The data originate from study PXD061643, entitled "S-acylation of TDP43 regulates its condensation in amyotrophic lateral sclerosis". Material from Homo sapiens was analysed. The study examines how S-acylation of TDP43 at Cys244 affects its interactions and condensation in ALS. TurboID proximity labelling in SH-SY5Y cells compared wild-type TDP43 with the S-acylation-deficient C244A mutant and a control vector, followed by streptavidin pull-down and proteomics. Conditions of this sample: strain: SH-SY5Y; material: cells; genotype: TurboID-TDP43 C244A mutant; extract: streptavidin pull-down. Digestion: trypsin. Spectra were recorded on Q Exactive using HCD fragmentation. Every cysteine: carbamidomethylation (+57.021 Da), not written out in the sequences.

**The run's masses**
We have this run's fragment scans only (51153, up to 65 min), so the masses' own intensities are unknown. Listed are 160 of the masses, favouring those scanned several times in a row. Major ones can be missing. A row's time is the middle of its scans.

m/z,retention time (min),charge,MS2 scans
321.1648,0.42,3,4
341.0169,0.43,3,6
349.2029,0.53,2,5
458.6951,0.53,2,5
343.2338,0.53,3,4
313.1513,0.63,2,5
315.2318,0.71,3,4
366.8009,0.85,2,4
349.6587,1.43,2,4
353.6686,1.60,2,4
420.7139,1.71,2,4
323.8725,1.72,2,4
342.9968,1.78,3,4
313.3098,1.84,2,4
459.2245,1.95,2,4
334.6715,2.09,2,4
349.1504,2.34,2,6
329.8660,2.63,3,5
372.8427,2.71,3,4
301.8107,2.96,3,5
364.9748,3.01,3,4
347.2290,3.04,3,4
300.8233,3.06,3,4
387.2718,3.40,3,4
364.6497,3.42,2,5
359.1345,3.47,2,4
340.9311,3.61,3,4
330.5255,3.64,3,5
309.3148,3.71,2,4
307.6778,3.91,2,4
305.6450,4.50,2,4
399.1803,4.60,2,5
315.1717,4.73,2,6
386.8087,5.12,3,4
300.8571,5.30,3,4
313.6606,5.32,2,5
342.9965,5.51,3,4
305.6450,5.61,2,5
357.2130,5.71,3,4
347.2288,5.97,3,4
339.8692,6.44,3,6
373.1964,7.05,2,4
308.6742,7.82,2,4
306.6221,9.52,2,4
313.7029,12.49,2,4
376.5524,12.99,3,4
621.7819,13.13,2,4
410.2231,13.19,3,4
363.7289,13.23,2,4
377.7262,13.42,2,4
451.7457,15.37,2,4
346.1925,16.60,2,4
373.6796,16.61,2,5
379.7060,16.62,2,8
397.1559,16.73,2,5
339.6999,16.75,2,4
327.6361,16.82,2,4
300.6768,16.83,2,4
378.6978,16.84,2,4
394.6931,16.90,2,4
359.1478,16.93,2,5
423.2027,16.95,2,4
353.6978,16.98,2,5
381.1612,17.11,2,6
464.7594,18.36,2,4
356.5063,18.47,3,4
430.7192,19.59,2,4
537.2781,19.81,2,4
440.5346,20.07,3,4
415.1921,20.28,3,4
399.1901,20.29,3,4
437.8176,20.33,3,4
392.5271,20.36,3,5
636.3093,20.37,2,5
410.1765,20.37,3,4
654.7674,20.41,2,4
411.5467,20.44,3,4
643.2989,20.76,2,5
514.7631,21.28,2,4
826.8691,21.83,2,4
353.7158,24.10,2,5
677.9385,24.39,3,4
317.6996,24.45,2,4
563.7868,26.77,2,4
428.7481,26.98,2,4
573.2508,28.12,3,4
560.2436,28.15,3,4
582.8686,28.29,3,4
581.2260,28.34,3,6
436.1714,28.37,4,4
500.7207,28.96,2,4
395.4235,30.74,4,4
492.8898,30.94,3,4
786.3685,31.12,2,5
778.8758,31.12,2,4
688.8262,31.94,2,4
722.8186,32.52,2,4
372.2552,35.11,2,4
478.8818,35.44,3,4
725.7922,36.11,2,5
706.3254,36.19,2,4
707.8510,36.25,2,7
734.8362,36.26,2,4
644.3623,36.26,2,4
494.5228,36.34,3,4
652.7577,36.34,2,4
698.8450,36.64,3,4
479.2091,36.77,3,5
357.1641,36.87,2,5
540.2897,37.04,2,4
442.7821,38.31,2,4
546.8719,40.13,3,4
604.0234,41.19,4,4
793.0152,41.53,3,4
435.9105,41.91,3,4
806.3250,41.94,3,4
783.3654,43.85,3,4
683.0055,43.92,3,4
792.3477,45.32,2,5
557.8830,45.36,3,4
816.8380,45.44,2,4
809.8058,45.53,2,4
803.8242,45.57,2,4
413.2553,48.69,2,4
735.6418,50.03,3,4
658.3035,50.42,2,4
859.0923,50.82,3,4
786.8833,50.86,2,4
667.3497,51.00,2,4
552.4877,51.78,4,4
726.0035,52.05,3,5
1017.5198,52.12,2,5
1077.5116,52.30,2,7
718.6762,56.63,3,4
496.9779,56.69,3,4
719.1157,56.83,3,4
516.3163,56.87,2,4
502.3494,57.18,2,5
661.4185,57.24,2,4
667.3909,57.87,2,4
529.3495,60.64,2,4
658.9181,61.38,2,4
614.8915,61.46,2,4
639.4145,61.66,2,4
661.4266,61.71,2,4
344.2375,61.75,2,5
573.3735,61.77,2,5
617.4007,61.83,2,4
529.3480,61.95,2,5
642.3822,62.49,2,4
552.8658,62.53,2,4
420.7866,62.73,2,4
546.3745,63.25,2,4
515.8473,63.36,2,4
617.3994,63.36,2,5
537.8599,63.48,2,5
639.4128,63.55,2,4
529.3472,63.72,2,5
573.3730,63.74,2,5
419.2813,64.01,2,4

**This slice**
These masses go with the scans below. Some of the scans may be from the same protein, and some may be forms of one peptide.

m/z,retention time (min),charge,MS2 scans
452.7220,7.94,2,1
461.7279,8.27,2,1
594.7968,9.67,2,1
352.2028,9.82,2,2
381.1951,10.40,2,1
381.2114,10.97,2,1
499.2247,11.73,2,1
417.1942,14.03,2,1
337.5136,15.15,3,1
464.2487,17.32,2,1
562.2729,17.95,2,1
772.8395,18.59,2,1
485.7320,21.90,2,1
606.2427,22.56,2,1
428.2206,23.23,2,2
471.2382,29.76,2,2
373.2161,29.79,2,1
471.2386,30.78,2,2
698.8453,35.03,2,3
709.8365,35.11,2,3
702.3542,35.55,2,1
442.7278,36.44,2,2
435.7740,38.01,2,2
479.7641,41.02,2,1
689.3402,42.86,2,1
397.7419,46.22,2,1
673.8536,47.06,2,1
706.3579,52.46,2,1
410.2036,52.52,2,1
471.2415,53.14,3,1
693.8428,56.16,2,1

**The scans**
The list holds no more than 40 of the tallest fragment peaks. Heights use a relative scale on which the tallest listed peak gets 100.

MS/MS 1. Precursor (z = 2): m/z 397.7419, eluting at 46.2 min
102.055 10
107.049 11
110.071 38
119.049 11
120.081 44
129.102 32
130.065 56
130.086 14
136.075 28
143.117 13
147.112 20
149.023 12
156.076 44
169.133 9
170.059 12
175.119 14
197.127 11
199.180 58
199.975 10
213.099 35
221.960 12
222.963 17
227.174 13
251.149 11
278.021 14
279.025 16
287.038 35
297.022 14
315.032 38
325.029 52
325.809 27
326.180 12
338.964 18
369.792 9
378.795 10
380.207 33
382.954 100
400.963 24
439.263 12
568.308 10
Call: LLELLGH
Probability correct: 0.95
Alternatives: none
Annotation: y_1 (156.076) | y_2 (213.099) | y_3 (326.180) | y_4 (439.263) | y_5 (568.308) | b_2 (227.174) | a_2 (199.180) | imm(E) (102.055) | imm(H) (110.071)

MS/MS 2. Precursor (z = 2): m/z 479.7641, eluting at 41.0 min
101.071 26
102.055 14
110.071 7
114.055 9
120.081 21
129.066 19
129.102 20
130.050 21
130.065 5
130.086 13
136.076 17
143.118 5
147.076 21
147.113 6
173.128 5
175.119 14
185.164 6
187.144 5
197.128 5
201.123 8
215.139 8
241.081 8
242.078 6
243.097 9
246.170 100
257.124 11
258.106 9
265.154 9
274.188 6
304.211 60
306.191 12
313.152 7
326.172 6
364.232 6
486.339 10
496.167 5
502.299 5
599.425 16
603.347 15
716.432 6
Call: (ac)-AELTVEVR
Probability correct: 0.90
Alternatives: none
Annotation: y_1 (175.119) | y_2 (274.188) | y_4 (502.299) | y_5 (603.347) | y_6 (716.432) | b_1 (114.055) | b_2 (243.097) | imm(E) (102.055)

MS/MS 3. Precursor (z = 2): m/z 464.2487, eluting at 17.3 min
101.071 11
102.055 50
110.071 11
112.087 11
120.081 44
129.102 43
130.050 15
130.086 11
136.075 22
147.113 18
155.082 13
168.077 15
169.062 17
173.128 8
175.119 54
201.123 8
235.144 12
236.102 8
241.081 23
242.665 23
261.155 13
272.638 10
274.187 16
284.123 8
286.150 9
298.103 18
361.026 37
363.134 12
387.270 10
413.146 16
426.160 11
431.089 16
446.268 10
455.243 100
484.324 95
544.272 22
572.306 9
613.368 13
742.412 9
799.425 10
Call: QGEEPLVR
Probability correct: 0.99
Alternatives: none
Annotation: y_1 (175.119) | y_2 (274.187) | y_3 (387.270) | y_4 (484.324) | y_4^2+ (242.665) | y_5 (613.368) | y_6 (742.412) | y_7 (799.425) | b_2-18 (168.077) | b_2-17 (169.062) | b_3-17 (298.103) | b_4-18 (426.160) | a_1 (101.071) | precursor-18^2+ (455.243) | imm(E) (102.055) | imm(R-17) (112.087)

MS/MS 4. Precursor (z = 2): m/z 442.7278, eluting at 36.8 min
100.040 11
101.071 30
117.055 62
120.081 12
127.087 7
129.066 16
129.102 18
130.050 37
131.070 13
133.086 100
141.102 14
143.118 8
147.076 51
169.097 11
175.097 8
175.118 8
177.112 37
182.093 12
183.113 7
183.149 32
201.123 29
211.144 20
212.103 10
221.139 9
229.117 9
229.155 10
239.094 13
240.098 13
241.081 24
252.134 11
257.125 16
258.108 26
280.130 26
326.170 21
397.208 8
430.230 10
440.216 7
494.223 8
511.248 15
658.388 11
Call: NPLDAVQQ
Probability correct: 0.98
Alternatives: none
Annotation: y_1 (147.076) | b_2 (212.103) | b_4 (440.216) | b_5 (511.248) | y_1-18 (129.066) | y_1-17 (130.050) | y_2-18 (257.125) | y_2-17 (258.108) | b_5-17 (494.223) | imm(Q) (101.071)

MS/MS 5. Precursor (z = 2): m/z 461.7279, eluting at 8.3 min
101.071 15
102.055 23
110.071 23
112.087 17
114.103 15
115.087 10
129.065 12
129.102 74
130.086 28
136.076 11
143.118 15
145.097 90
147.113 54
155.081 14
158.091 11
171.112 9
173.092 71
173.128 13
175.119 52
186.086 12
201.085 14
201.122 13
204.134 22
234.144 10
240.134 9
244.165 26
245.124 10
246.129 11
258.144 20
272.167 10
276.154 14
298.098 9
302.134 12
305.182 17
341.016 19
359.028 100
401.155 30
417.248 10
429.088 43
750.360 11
Call: TAESQTTGK
Probability correct: 0.99
Alternatives: none
Annotation: y_1 (147.113) | y_2 (204.134) | y_3 (305.182) | y_7 (750.360) | b_2 (173.092) | b_3 (302.134) | y_1-18 (129.102) | y_1-17 (130.086) | b_2-18 (155.081) | a_2 (145.097) | imm(Q) (101.071) | imm(E) (102.055)

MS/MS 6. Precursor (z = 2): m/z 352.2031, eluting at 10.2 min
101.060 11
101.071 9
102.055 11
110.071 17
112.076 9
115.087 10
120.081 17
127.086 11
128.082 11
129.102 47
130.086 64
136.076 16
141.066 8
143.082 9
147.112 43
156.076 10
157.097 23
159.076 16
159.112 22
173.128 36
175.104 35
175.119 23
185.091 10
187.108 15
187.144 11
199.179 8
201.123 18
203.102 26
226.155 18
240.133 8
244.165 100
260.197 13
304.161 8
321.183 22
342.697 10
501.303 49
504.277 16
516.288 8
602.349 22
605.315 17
Call: TTGSLPK
Probability correct: 0.95
Alternatives: none
Annotation: y_1 (147.112) | y_2 (244.165) | y_5 (501.303) | y_6 (602.349) | b_2 (203.102) | y_1-18 (129.102) | y_1-17 (130.086) | y_2-18 (226.155) | b_2-18 (185.091)

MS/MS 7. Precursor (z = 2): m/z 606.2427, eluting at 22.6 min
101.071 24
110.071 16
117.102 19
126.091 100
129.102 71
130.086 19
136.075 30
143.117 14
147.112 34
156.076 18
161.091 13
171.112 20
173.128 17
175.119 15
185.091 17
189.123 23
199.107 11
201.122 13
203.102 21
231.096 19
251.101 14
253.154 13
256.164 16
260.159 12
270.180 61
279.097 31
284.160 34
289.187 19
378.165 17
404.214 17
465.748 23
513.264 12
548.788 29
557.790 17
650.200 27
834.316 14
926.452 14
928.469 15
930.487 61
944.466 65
Call: YDVAISSCCH
Probability correct: 0.55
Alternatives: another sequence or form - 0.45
Annotation: y_1 (156.076) | y_5 (650.200) | y_7 (834.316) | b_2 (279.097) | b_3 (378.165) | a_2 (251.101) | imm(H) (110.071) | imm(Y) (136.075)

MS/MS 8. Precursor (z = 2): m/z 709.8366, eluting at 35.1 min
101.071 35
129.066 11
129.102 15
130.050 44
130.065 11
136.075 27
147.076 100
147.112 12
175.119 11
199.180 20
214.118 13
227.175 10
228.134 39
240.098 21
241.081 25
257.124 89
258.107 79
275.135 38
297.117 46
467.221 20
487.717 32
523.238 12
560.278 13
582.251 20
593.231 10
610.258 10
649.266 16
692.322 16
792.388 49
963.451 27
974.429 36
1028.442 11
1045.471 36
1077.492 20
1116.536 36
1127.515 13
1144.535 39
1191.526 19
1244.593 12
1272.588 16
Compared with scan 4, the neutral mass is about 534.22 Da heavier. Recurring here: that scan's y_1. Shifted by that mass: that scan's b_4 to 974.429 (b_10 here), b_5 to 1045.471 (b_11 here).
Call: AGVNNGNPLDAVQQ, carrying a sodium ion in place of a proton (+21.982 Da) at an undetermined site
Probability correct: 0.90
Alternatives: none
Annotation: y_1 (147.076) | y_2 (275.135) | y_5 (582.251) | y_7 (792.388) | y_9 (963.451) | y_10 (1077.492) | y_11 (1191.526) | b_2 (129.066) | b_3 (228.134) | b_10 (974.429) | b_11 (1045.471) | b_12 (1144.535) | b_13 (1272.588) | y_1-17 (130.050) | y_2-18 (257.124) | y_2-17 (258.107) | b_7-17 (610.258) | b_11-17 (1028.442) | b_12-17 (1127.515) | a_2 (101.071) | a_12 (1116.536) | a_13 (1244.593) | internal-VN (214.118)

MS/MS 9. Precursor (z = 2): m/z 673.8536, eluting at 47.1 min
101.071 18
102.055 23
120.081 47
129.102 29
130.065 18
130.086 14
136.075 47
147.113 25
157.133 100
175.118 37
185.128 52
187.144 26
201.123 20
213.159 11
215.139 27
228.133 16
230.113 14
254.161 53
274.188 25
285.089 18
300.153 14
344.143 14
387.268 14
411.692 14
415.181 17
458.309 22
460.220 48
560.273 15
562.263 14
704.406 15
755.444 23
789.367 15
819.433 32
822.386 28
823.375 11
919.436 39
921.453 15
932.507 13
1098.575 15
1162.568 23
Call: ALDDLDM(ox)VAIVR
Probability correct: 0.99
Alternatives: none
Annotation: y_1 (175.118) | y_2 (274.188) | y_3 (387.268) | y_4 (458.309) | y_6 (704.406) | y_7 (819.433) | y_8 (932.507) | y_10 (1162.568) | b_2 (185.128) | b_3 (300.153) | b_4 (415.181) | y_10-64 (1098.575) | a_2 (157.133) | internal-LDD (344.143)

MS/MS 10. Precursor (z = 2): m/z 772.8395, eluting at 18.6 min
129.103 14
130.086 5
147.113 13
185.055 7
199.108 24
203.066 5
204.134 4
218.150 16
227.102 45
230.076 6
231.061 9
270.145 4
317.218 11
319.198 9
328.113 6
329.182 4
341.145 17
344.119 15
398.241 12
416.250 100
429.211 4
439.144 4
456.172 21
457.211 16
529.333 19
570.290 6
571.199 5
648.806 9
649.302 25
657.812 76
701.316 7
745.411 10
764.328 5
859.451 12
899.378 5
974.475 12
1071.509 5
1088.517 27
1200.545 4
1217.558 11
Call: DDPENDNSELPTAK
Probability correct: 0.99
Alternatives: none
Annotation: y_1 (147.113) | y_2 (218.150) | y_3 (319.198) | y_4 (416.250) | y_5 (529.333) | y_7 (745.411) | y_8 (859.451) | y_9 (974.475) | y_10 (1088.517) | y_11 (1217.558) | y_12^2+ (657.812) | b_2 (231.061) | b_3 (328.113) | b_5 (571.199) | y_1-18 (129.103) | y_1-17 (130.086) | y_4-18 (398.241) | y_11-17 (1200.545) | y_12-18^2+ (648.806) | y_12-17^2+ (649.302) | b_4-18 (439.144) | a_2 (203.066) | precursor-17^2+ (764.328) | internal-PT (199.108) | internal-PE (227.102) | internal-ND (230.076) | internal-PTA (270.145) | internal-PEN (341.145) | internal-NDN (344.119) | internal-DPEN (456.172)

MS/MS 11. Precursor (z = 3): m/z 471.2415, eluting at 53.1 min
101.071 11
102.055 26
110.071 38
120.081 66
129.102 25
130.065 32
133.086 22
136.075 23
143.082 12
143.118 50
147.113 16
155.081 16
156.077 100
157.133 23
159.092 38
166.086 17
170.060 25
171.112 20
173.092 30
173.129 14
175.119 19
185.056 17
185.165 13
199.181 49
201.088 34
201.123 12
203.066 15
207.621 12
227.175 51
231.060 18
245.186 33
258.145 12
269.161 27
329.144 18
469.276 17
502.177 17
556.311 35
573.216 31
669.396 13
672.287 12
Call: DDEAAAVALSSLIH
Probability correct: 0.99
Alternatives: none
Annotation: y_1 (156.077) | y_2 (269.161) | y_4 (469.276) | y_5 (556.311) | y_6 (669.396) | b_2 (231.060) | b_5 (502.177) | b_6 (573.216) | b_7 (672.287) | a_2 (203.066) | imm(E) (102.055) | imm(H) (110.071)

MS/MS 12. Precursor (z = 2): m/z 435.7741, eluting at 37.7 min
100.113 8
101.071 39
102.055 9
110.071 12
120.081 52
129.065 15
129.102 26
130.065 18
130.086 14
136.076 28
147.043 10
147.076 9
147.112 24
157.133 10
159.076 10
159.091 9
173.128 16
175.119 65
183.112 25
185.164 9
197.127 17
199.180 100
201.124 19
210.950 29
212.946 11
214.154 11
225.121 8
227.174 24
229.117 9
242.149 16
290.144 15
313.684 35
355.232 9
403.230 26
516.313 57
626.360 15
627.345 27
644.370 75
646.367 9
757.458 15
Call: LLQIIDR
Probability correct: 0.90
Alternatives: none
Annotation: y_1 (175.119) | y_2 (290.144) | y_3 (403.230) | y_4 (516.313) | y_5 (644.370) | y_6 (757.458) | b_2 (227.174) | b_3 (355.232) | y_5-18 (626.360) | y_5-17 (627.345) | y_5-18^2+ (313.684) | a_2 (199.180) | internal-ID-28 (201.124) | internal-LQ-28 (214.154) | internal-ID (229.117) | internal-LQ (242.149) | imm(Q) (101.071)

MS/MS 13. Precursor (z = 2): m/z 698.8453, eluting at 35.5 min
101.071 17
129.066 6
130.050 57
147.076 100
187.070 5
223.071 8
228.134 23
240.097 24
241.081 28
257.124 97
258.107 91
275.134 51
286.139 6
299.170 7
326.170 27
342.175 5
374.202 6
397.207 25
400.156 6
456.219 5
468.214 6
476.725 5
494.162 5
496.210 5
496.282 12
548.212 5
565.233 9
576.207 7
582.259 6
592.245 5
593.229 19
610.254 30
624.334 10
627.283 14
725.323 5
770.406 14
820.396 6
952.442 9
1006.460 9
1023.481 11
Compared with scan 8, the neutral mass is about 21.98 Da lighter. Recurring here: scan 8's b_2, b_3, y_1 and y_2. Shifted by that mass: scan 8's b_10 to 952.442, b_11 to 1023.481, y_7 to 770.406.
Call: AGVNNGNPLDAVQQ
Probability correct: 0.99
Alternatives: none
Annotation: y_1 (147.076) | y_2 (275.134) | y_3 (374.202) | y_7 (770.406) | b_2 (129.066) | b_3 (228.134) | b_4 (342.175) | b_5 (456.219) | b_7 (627.283) | b_10 (952.442) | b_11 (1023.481) | y_1-17 (130.050) | y_2-18 (257.124) | y_2-17 (258.107) | b_6-17 (496.210) | b_7-17 (610.254) | b_9-17 (820.396) | b_11-17 (1006.460) | a_2 (101.071) | internal-DA (187.070) | internal-DAV (286.139) | internal-AVQ (299.170) | internal-PLD (326.170) | internal-PLDA (397.207) | internal-NNGN (400.156) | internal-PLDAVQ (624.334)

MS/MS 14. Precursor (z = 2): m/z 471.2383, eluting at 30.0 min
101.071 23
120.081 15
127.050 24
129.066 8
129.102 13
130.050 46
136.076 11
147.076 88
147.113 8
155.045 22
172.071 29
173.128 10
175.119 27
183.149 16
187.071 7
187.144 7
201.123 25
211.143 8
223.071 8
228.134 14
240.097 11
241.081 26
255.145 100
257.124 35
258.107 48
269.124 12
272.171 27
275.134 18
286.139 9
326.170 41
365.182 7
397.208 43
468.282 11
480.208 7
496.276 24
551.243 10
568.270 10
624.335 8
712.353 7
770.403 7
Against scan 4, this peptide measures about 57.02 Da heavier. Shared peaks include scan 4's y_1. Moved by the same mass: that scan's b_2 to 269.124 (b_3 here), b_5 to 568.270 (b_6 here).
Call: GNPLDAVQQ
Probability correct: 0.99
Alternatives: none
Annotation: y_1 (147.076) | y_2 (275.134) | y_7 (770.403) | b_2 (172.071) | b_3 (269.124) | b_6 (568.270) | y_1-18 (129.066) | y_1-17 (130.050) | y_2-18 (257.124) | y_2-17 (258.107) | b_2-17 (155.045) | b_4-17 (365.182) | b_5-17 (480.208) | b_6-17 (551.243) | internal-DAV (286.139) | internal-PLD (326.170) | internal-PLDA (397.208) | internal-PLDAV (496.276) | internal-PLDAVQ (624.335) | imm(Q) (101.071)

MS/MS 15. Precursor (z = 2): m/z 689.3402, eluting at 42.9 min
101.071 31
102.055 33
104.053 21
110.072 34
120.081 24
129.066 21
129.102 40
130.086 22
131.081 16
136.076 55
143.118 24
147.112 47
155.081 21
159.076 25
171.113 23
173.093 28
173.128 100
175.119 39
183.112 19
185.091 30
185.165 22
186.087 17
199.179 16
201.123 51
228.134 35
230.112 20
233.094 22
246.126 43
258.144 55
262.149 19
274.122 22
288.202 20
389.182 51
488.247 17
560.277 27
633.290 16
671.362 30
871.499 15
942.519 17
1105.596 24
Call: TQVTELNRECK
Probability correct: 0.55
Alternatives: another sequence or form - 0.45
Annotation: y_1 (147.112) | b_2 (230.112) | b_8 (942.519) | y_1-18 (129.102) | y_1-17 (130.086) | imm(Q) (101.071) | imm(E) (102.055)

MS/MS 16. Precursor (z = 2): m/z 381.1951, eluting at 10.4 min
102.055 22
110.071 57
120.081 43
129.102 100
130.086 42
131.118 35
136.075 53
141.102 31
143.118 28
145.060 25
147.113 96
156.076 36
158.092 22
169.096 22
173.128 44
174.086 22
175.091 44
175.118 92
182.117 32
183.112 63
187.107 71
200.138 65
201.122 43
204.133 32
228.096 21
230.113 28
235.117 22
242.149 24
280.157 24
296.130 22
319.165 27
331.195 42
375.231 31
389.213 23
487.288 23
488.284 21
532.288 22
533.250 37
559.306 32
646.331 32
Call: NISDPSK selected as M+1
Probability correct: 0.60
Alternatives: NIVDDGK selected as M+1 - 0.15; another sequence or form - 0.25
The evidence is split between these peptides.
Annotation (top candidate): y_1 (147.113) | y_3 (331.195) | y_5 (533.250) | y_6 (646.331) | y_1-18 (129.102) | y_1-17 (130.086) | a_2 (200.138)

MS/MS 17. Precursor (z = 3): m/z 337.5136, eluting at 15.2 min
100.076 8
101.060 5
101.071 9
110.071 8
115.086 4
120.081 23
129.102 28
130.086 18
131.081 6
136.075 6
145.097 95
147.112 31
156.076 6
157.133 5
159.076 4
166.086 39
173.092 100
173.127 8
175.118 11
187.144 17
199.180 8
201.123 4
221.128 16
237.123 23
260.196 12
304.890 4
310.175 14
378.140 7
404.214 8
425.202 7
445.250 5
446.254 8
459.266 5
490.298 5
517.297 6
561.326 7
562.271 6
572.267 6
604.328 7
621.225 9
Call: QEHADGLLK
Probability correct: 0.90
Alternatives: none
Annotation: y_1 (147.112) | y_2 (260.196) | y_3^2+ (187.144) | y_1-18 (129.102) | y_1-17 (130.086) | b_3-17 (378.140) | b_6-17 (621.225) | a_1 (101.071) | imm(H) (110.071)

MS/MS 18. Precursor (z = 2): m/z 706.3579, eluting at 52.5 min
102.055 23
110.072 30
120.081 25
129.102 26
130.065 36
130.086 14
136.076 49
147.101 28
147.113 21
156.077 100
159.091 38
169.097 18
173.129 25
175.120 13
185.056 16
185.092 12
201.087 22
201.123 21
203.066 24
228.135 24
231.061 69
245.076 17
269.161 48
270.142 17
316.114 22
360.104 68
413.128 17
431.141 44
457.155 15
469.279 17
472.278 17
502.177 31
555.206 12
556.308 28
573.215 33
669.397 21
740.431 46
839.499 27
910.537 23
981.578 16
The same neutral mass as scan 11, at another charge. Shared peaks include scan 11's b_2, b_5, b_6, y_1, y_2, y_4, y_5 and y_6.
Call: DDEAAAVALSSLIH
Probability correct: 0.99
Alternatives: none
Annotation: y_1 (156.077) | y_2 (269.161) | y_4 (469.279) | y_5 (556.308) | y_6 (669.397) | y_7 (740.431) | y_8 (839.499) | y_9 (910.537) | y_10 (981.578) | b_2 (231.061) | b_3 (360.104) | b_4 (431.141) | b_5 (502.177) | b_6 (573.215) | b_4-18 (413.128) | b_6-18 (555.206) | a_2 (203.066) | internal-LS-28 (173.129) | internal-EA (201.087) | internal-LS (201.123) | internal-DE (245.076) | internal-DEA (316.114) | imm(E) (102.055) | imm(H) (110.072)

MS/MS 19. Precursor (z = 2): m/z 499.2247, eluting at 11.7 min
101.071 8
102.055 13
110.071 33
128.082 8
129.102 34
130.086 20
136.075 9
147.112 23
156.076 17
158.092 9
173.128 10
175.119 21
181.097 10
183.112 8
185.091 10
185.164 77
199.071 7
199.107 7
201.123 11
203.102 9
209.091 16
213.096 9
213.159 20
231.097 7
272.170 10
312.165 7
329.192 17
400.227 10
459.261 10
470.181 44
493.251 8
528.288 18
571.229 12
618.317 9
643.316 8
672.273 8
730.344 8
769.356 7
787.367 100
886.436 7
Call: EPVTTPCGH
Probability correct: 0.99
Alternatives: none
Annotation: y_1 (156.076) | y_2 (213.096) | y_4 (470.181) | y_5 (571.229) | y_6 (672.273) | b_2-18 (209.091) | a_1 (102.055) | a_2 (199.107) | imm(H) (110.071)

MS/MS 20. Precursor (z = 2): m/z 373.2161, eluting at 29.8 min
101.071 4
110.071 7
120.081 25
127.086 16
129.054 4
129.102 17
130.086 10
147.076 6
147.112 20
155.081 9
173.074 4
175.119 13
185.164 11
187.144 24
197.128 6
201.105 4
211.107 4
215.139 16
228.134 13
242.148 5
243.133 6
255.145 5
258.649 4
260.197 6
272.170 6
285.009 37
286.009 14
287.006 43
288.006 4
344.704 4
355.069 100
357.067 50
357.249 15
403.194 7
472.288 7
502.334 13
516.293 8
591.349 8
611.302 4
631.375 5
Call: GPSFPLK
Probability correct: 0.98
Alternatives: none
Annotation: y_1 (147.112) | y_2 (260.197) | y_3 (357.249) | y_5 (591.349) | y_6^2+ (344.704) | b_2 (155.081) | y_1-18 (129.102) | y_1-17 (130.086) | a_2 (127.086) | imm(F) (120.081)

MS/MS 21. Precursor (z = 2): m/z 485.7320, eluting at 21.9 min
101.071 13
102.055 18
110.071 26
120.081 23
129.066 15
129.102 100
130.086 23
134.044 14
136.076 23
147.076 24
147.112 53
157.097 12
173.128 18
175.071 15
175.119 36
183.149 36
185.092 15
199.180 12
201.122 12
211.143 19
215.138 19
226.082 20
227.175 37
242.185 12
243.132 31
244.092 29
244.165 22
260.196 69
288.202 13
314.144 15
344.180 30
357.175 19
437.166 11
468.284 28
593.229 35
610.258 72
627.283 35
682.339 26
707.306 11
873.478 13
Call: AGVNNGNPLD
Probability correct: 0.45
Alternatives: another sequence or form - 0.55
Annotation: y_1 (134.044) | y_3 (344.180) | b_2 (129.066) | b_7 (627.283) | b_7-17 (610.258) | b_8-17 (707.306) | a_2 (101.071)

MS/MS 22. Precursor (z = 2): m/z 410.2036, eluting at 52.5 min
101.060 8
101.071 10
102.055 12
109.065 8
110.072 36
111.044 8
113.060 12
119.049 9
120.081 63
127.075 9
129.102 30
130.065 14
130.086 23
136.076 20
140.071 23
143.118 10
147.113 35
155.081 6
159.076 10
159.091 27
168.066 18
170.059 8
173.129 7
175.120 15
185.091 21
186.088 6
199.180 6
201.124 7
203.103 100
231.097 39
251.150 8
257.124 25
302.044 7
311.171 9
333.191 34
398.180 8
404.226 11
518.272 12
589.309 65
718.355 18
Call: TEYGPPR
Probability correct: 0.75
Alternatives: another sequence or form - 0.25
Annotation: y_1 (175.120) | y_5 (589.309) | y_6 (718.355) | b_2 (231.097) | a_2 (203.103) | imm(E) (102.055) | imm(Y) (136.076)

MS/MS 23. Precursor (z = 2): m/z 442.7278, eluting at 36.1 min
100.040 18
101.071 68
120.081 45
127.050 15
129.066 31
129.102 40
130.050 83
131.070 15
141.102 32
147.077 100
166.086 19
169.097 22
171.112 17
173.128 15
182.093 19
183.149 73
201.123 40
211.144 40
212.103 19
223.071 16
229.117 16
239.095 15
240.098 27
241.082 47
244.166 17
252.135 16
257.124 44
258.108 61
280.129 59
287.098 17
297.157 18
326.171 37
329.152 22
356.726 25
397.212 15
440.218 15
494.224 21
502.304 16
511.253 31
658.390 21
The same precursor as scan 4. Shared peaks include that scan's b_2, b_4, b_5 and y_1.
Call: NPLDAVQQ
Probability correct: 0.98
Alternatives: none
Annotation: y_1 (147.077) | b_2 (212.103) | b_4 (440.218) | b_5 (511.253) | y_1-18 (129.066) | y_1-17 (130.050) | y_2-18 (257.124) | y_2-17 (258.108) | b_5-17 (494.224) | internal-PLD (326.171) | imm(Q) (101.071)

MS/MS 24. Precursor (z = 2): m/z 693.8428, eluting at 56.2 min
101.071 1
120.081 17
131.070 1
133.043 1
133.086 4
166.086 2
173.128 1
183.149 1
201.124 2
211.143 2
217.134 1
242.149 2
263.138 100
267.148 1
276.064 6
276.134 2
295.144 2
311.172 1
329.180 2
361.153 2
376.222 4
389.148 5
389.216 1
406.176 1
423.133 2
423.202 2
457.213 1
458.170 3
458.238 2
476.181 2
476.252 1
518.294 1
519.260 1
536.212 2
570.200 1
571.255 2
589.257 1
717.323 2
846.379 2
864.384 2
Call: CDISLQFFLPF
Probability correct: 0.99
Alternatives: none
Annotation: y_1 (166.086) | y_2 (263.138) | y_3 (376.222) | b_2 (276.064) | b_3 (389.148) | b_4 (476.181) | b_5 (589.257) | b_6 (717.323) | b_7 (864.384) | b_4-18 (458.170) | b_5-18 (571.255) | b_7-18 (846.379) | a_1 (133.043) | a_3 (361.153) | internal-IS-28 (173.128) | internal-LP-28 (183.149) | internal-IS (201.124) | internal-LP (211.143) | internal-LQ (242.149) | internal-FF-28 (267.148) | internal-QF (276.134) | internal-FF (295.144) | internal-SLQ-18 (311.172) | internal-SLQ (329.180) | internal-LQF (389.216) | internal-QFF (423.202) | internal-SLQF (476.252) | imm(Q) (101.071) | imm(F) (120.081)

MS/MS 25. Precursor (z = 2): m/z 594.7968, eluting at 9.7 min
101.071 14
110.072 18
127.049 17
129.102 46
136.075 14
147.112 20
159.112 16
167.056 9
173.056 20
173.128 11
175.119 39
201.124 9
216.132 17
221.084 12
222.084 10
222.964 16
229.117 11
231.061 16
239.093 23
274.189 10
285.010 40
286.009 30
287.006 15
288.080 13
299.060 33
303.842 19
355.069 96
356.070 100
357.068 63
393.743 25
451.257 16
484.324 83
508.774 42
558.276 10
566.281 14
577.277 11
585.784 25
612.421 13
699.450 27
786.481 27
Call: GDDDSSKPIVR
Probability correct: 0.99
Alternatives: none
Annotation: y_1 (175.119) | y_2 (274.189) | y_4 (484.324) | y_5 (612.421) | y_6 (699.450) | y_7 (786.481) | y_7^2+ (393.743) | y_8^2+ (451.257) | y_9^2+ (508.774) | y_10^2+ (566.281) | b_2 (173.056) | b_3 (288.080) | precursor-18^2+ (585.784)

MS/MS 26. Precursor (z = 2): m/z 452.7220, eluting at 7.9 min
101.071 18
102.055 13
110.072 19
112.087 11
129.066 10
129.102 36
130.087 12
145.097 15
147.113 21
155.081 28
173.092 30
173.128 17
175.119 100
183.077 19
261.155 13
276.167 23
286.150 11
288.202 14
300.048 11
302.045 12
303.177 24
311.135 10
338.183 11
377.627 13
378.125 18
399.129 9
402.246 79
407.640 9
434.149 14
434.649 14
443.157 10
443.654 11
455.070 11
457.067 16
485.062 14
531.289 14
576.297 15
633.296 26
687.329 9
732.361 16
Call: EAQSDLNK
Probability correct: 0.90
Alternatives: none
Annotation: y_1 (147.113) | y_2 (261.155) | y_5 (576.297) | y_1-18 (129.102) | y_1-17 (130.087) | y_6-17 (687.329) | b_2-18 (183.077) | b_3-18 (311.135) | a_1 (102.055) | a_2 (173.092) | imm(Q) (101.071)

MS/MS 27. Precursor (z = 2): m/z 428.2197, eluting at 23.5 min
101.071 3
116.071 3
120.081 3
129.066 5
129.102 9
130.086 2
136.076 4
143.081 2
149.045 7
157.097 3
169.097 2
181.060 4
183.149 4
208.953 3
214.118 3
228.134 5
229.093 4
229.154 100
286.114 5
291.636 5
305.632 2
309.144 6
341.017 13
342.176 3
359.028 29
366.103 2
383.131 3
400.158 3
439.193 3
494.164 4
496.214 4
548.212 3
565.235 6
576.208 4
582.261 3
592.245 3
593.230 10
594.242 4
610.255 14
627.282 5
Relative to scan 13, the neutral mass is about 541.25 Da lighter. Shared peaks include scan 13's b_2, b_3, b_4 and b_7. Moved by the same mass: that scan's y_7 to 229.154 (y_2 here).
Call: AGVNNGNPL
Probability correct: 0.95
Alternatives: none
Annotation: y_2 (229.154) | b_2 (129.066) | b_3 (228.134) | b_4 (342.176) | b_7 (627.282) | b_5-17 (439.193) | b_6-17 (496.214) | b_7-17 (610.255) | a_2 (101.071) | internal-GV-28 (129.102) | internal-GV (157.097) | internal-VN (214.118) | internal-NN (229.093) | internal-NNG (286.114) | internal-NNGN (400.158)

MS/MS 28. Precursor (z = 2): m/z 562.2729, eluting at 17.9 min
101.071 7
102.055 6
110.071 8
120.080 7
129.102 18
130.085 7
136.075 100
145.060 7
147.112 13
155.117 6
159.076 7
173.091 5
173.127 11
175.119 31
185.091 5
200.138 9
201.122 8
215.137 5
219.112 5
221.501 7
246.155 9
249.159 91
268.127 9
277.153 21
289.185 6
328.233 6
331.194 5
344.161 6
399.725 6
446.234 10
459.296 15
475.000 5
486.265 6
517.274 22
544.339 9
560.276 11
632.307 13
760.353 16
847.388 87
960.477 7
Call: YLSGADAGVDR
Probability correct: 0.99
Alternatives: none
Annotation: y_1 (175.119) | y_4 (446.234) | y_5 (517.274) | y_6 (632.307) | y_8 (760.353) | y_9 (847.388) | y_10 (960.477) | b_2 (277.153) | a_2 (249.159) | internal-SG (145.060) | internal-LS-28 (173.127) | internal-LS (201.122) | imm(Y) (136.075)

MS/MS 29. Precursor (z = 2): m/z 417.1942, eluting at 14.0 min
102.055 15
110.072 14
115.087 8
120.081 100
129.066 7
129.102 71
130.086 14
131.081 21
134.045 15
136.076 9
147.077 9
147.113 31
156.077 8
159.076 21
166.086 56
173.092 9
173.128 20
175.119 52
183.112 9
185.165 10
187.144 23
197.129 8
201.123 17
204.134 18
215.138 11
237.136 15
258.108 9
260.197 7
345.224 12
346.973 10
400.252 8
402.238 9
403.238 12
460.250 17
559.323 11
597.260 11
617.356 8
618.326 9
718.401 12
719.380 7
Call: VHGSSEAF
Probability correct: 0.50
Alternatives: another sequence or form - 0.50
Annotation: y_1 (166.086) | b_2 (237.136) | b_6 (597.260) | imm(E) (102.055) | imm(H) (110.072) | imm(F) (120.081)

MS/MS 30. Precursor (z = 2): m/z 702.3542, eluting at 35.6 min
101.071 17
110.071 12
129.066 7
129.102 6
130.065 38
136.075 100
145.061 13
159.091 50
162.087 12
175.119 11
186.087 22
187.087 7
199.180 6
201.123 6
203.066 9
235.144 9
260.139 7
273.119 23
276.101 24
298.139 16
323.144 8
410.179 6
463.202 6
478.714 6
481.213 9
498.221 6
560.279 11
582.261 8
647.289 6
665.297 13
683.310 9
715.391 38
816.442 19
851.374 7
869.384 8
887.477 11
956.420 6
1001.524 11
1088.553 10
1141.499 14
Call: DSLSNATPCAVLR
Probability correct: 0.99
Alternatives: none
Annotation: y_1 (175.119) | y_6 (715.391) | y_7 (816.442) | y_8 (887.477) | y_9 (1001.524) | y_10 (1088.553) | b_2 (203.066) | b_3-18 (298.139) | internal-SNA (273.119)

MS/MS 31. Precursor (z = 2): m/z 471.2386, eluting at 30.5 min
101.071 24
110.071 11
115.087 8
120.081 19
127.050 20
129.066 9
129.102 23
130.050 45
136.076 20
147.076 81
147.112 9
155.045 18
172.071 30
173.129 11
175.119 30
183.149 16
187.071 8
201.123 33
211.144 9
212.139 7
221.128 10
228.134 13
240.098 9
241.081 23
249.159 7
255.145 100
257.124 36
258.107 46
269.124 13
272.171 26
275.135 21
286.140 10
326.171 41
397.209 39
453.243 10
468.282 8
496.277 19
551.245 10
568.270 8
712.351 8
Same precursor as scan 14. The peaks in common include that scan's b_2, b_3, b_6, y_1 and y_2.
Call: GNPLDAVQQ
Probability correct: 0.99
Alternatives: none
Annotation: y_1 (147.076) | y_2 (275.135) | b_2 (172.071) | b_3 (269.124) | b_6 (568.270) | y_1-18 (129.066) | y_1-17 (130.050) | y_2-18 (257.124) | y_2-17 (258.107) | b_2-17 (155.045) | b_6-17 (551.245) | internal-DAV (286.140) | internal-PLD (326.171) | internal-PLDA (397.209) | internal-PLDAV (496.277) | imm(Q) (101.071)

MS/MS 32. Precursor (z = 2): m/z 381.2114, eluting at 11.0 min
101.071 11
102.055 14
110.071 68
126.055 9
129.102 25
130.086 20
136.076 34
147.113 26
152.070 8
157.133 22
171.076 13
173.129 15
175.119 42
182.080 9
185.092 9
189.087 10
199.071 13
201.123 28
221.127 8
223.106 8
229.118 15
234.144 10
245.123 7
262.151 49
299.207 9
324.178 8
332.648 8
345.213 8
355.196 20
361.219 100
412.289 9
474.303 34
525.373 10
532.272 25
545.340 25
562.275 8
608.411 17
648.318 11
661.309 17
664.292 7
Call: ESAIVSR
Probability correct: 0.99
Alternatives: none
Annotation: y_1 (175.119) | y_2 (262.151) | y_3 (361.219) | y_4 (474.303) | y_5 (545.340) | y_2-17 (245.123) | b_2-18 (199.071) | a_1 (102.055) | a_2 (189.087)

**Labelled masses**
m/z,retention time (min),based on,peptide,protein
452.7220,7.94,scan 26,EAQSDLNK,RNF20
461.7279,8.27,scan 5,TAESQTTGK,DNTTIP2
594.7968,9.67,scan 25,GDDDSSKPIVR,GPALPP1
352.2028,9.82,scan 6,TTGSLPK,DNTTIP2
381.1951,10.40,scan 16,NISDPSK selected as M+1 (uncertain),-
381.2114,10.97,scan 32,ESAIVSR,NOSIP
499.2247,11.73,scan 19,EPVTTPCGH,TRIM25 (or a close relative)
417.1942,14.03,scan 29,VHGSSEAF (only a guess),"SNRNP200, if the peptide is right"
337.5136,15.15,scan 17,QEHADGLLK,DDX46
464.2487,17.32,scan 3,QGEEPLVR,ZC3H11A (or a close relative)
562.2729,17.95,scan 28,YLSGADAGVDR,BUD13
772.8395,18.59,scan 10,DDPENDNSELPTAK,USP7
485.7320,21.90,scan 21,AGVNNGNPLD (only a guess),"Streptavidin (P22629) of Streptomyces avidinii, a contaminant, if the peptide is right"
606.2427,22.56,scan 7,YDVAISSCCH (uncertain),"SMC4, if the peptide is right"
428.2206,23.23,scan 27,AGVNNGNPL,"Streptavidin (P22629) of Streptomyces avidinii, a contaminant"
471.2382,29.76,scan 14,GNPLDAVQQ,"Streptavidin (P22629) of Streptomyces avidinii, a contaminant"
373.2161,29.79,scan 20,GPSFPLK,XRCC5
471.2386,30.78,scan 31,GNPLDAVQQ,"Streptavidin (P22629) of Streptomyces avidinii, a contaminant"
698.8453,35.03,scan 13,AGVNNGNPLDAVQQ,"Streptavidin (P22629) of Streptomyces avidinii, a contaminant"
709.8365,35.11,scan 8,"AGVNNGNPLDAVQQ plus a sodium ion in place of a proton (+21.982 Da), site not determined","Streptavidin (P22629) of Streptomyces avidinii, a contaminant"
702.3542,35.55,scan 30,DSLSNATPCAVLR,NOSIP
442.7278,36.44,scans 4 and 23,NPLDAVQQ,"Streptavidin (P22629) of Streptomyces avidinii, a contaminant"
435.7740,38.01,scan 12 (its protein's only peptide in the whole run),LLQIIDR,CTNNBL1 (rests on one peptide)
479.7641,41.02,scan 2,(ac)-AELTVEVR,FXR1
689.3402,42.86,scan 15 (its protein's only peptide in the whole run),TQVTELNRECK (uncertain),"EVPL, if the peptide is right (rests on one peptide)"
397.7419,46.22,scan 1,LLELLGH,DDX46 (or a close relative)
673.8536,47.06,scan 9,ALDDLDM(ox)VAIVR,XRCC5
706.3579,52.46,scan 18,DDEAAAVALSSLIH,XRCC5
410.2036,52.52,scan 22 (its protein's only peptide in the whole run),TEYGPPR (uncertain),"CCER1, if the peptide is right (rests on one peptide)"
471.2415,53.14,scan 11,DDEAAAVALSSLIH,XRCC5
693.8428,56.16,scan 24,CDISLQFFLPF,XRCC5

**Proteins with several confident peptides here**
- Scans 1 and 17: 2 peptides of Probable ATP-dependent RNA helicase DDX46 (DDX46, Q7L014). These scans cover residues 609-615 and 629-637 of its 1031 residues. 1 of the peptides could also come from a close relative.
- Scans 4, 8, 13, 14, 23, 27 and 31: 4 peptides of Streptavidin (P22629, Streptomyces avidinii), a common contaminant. These scans cover residues 170-183 of its 183 residues. Scan 21 may belong here too.
- Scans 5 and 6: 2 peptides of Deoxynucleotidyltransferase terminal-interacting protein 2 (DNTTIP2, Q5QJE6). These scans cover residues 46-54 and 71-77 of its 756 residues.
- Scans 9, 11, 18, 20 and 24: 4 peptides of X-ray repair cross-complementing protein 5 (XRCC5, P13010). These scans cover residues 157-167, 189-195 and 369-394 of its 732 residues.
- Scans 30 and 32: 2 peptides of Nitric oxide synthase-interacting protein (NOSIP, Q9Y314). These scans cover residues 118-124 and 228-240 of its 301 residues.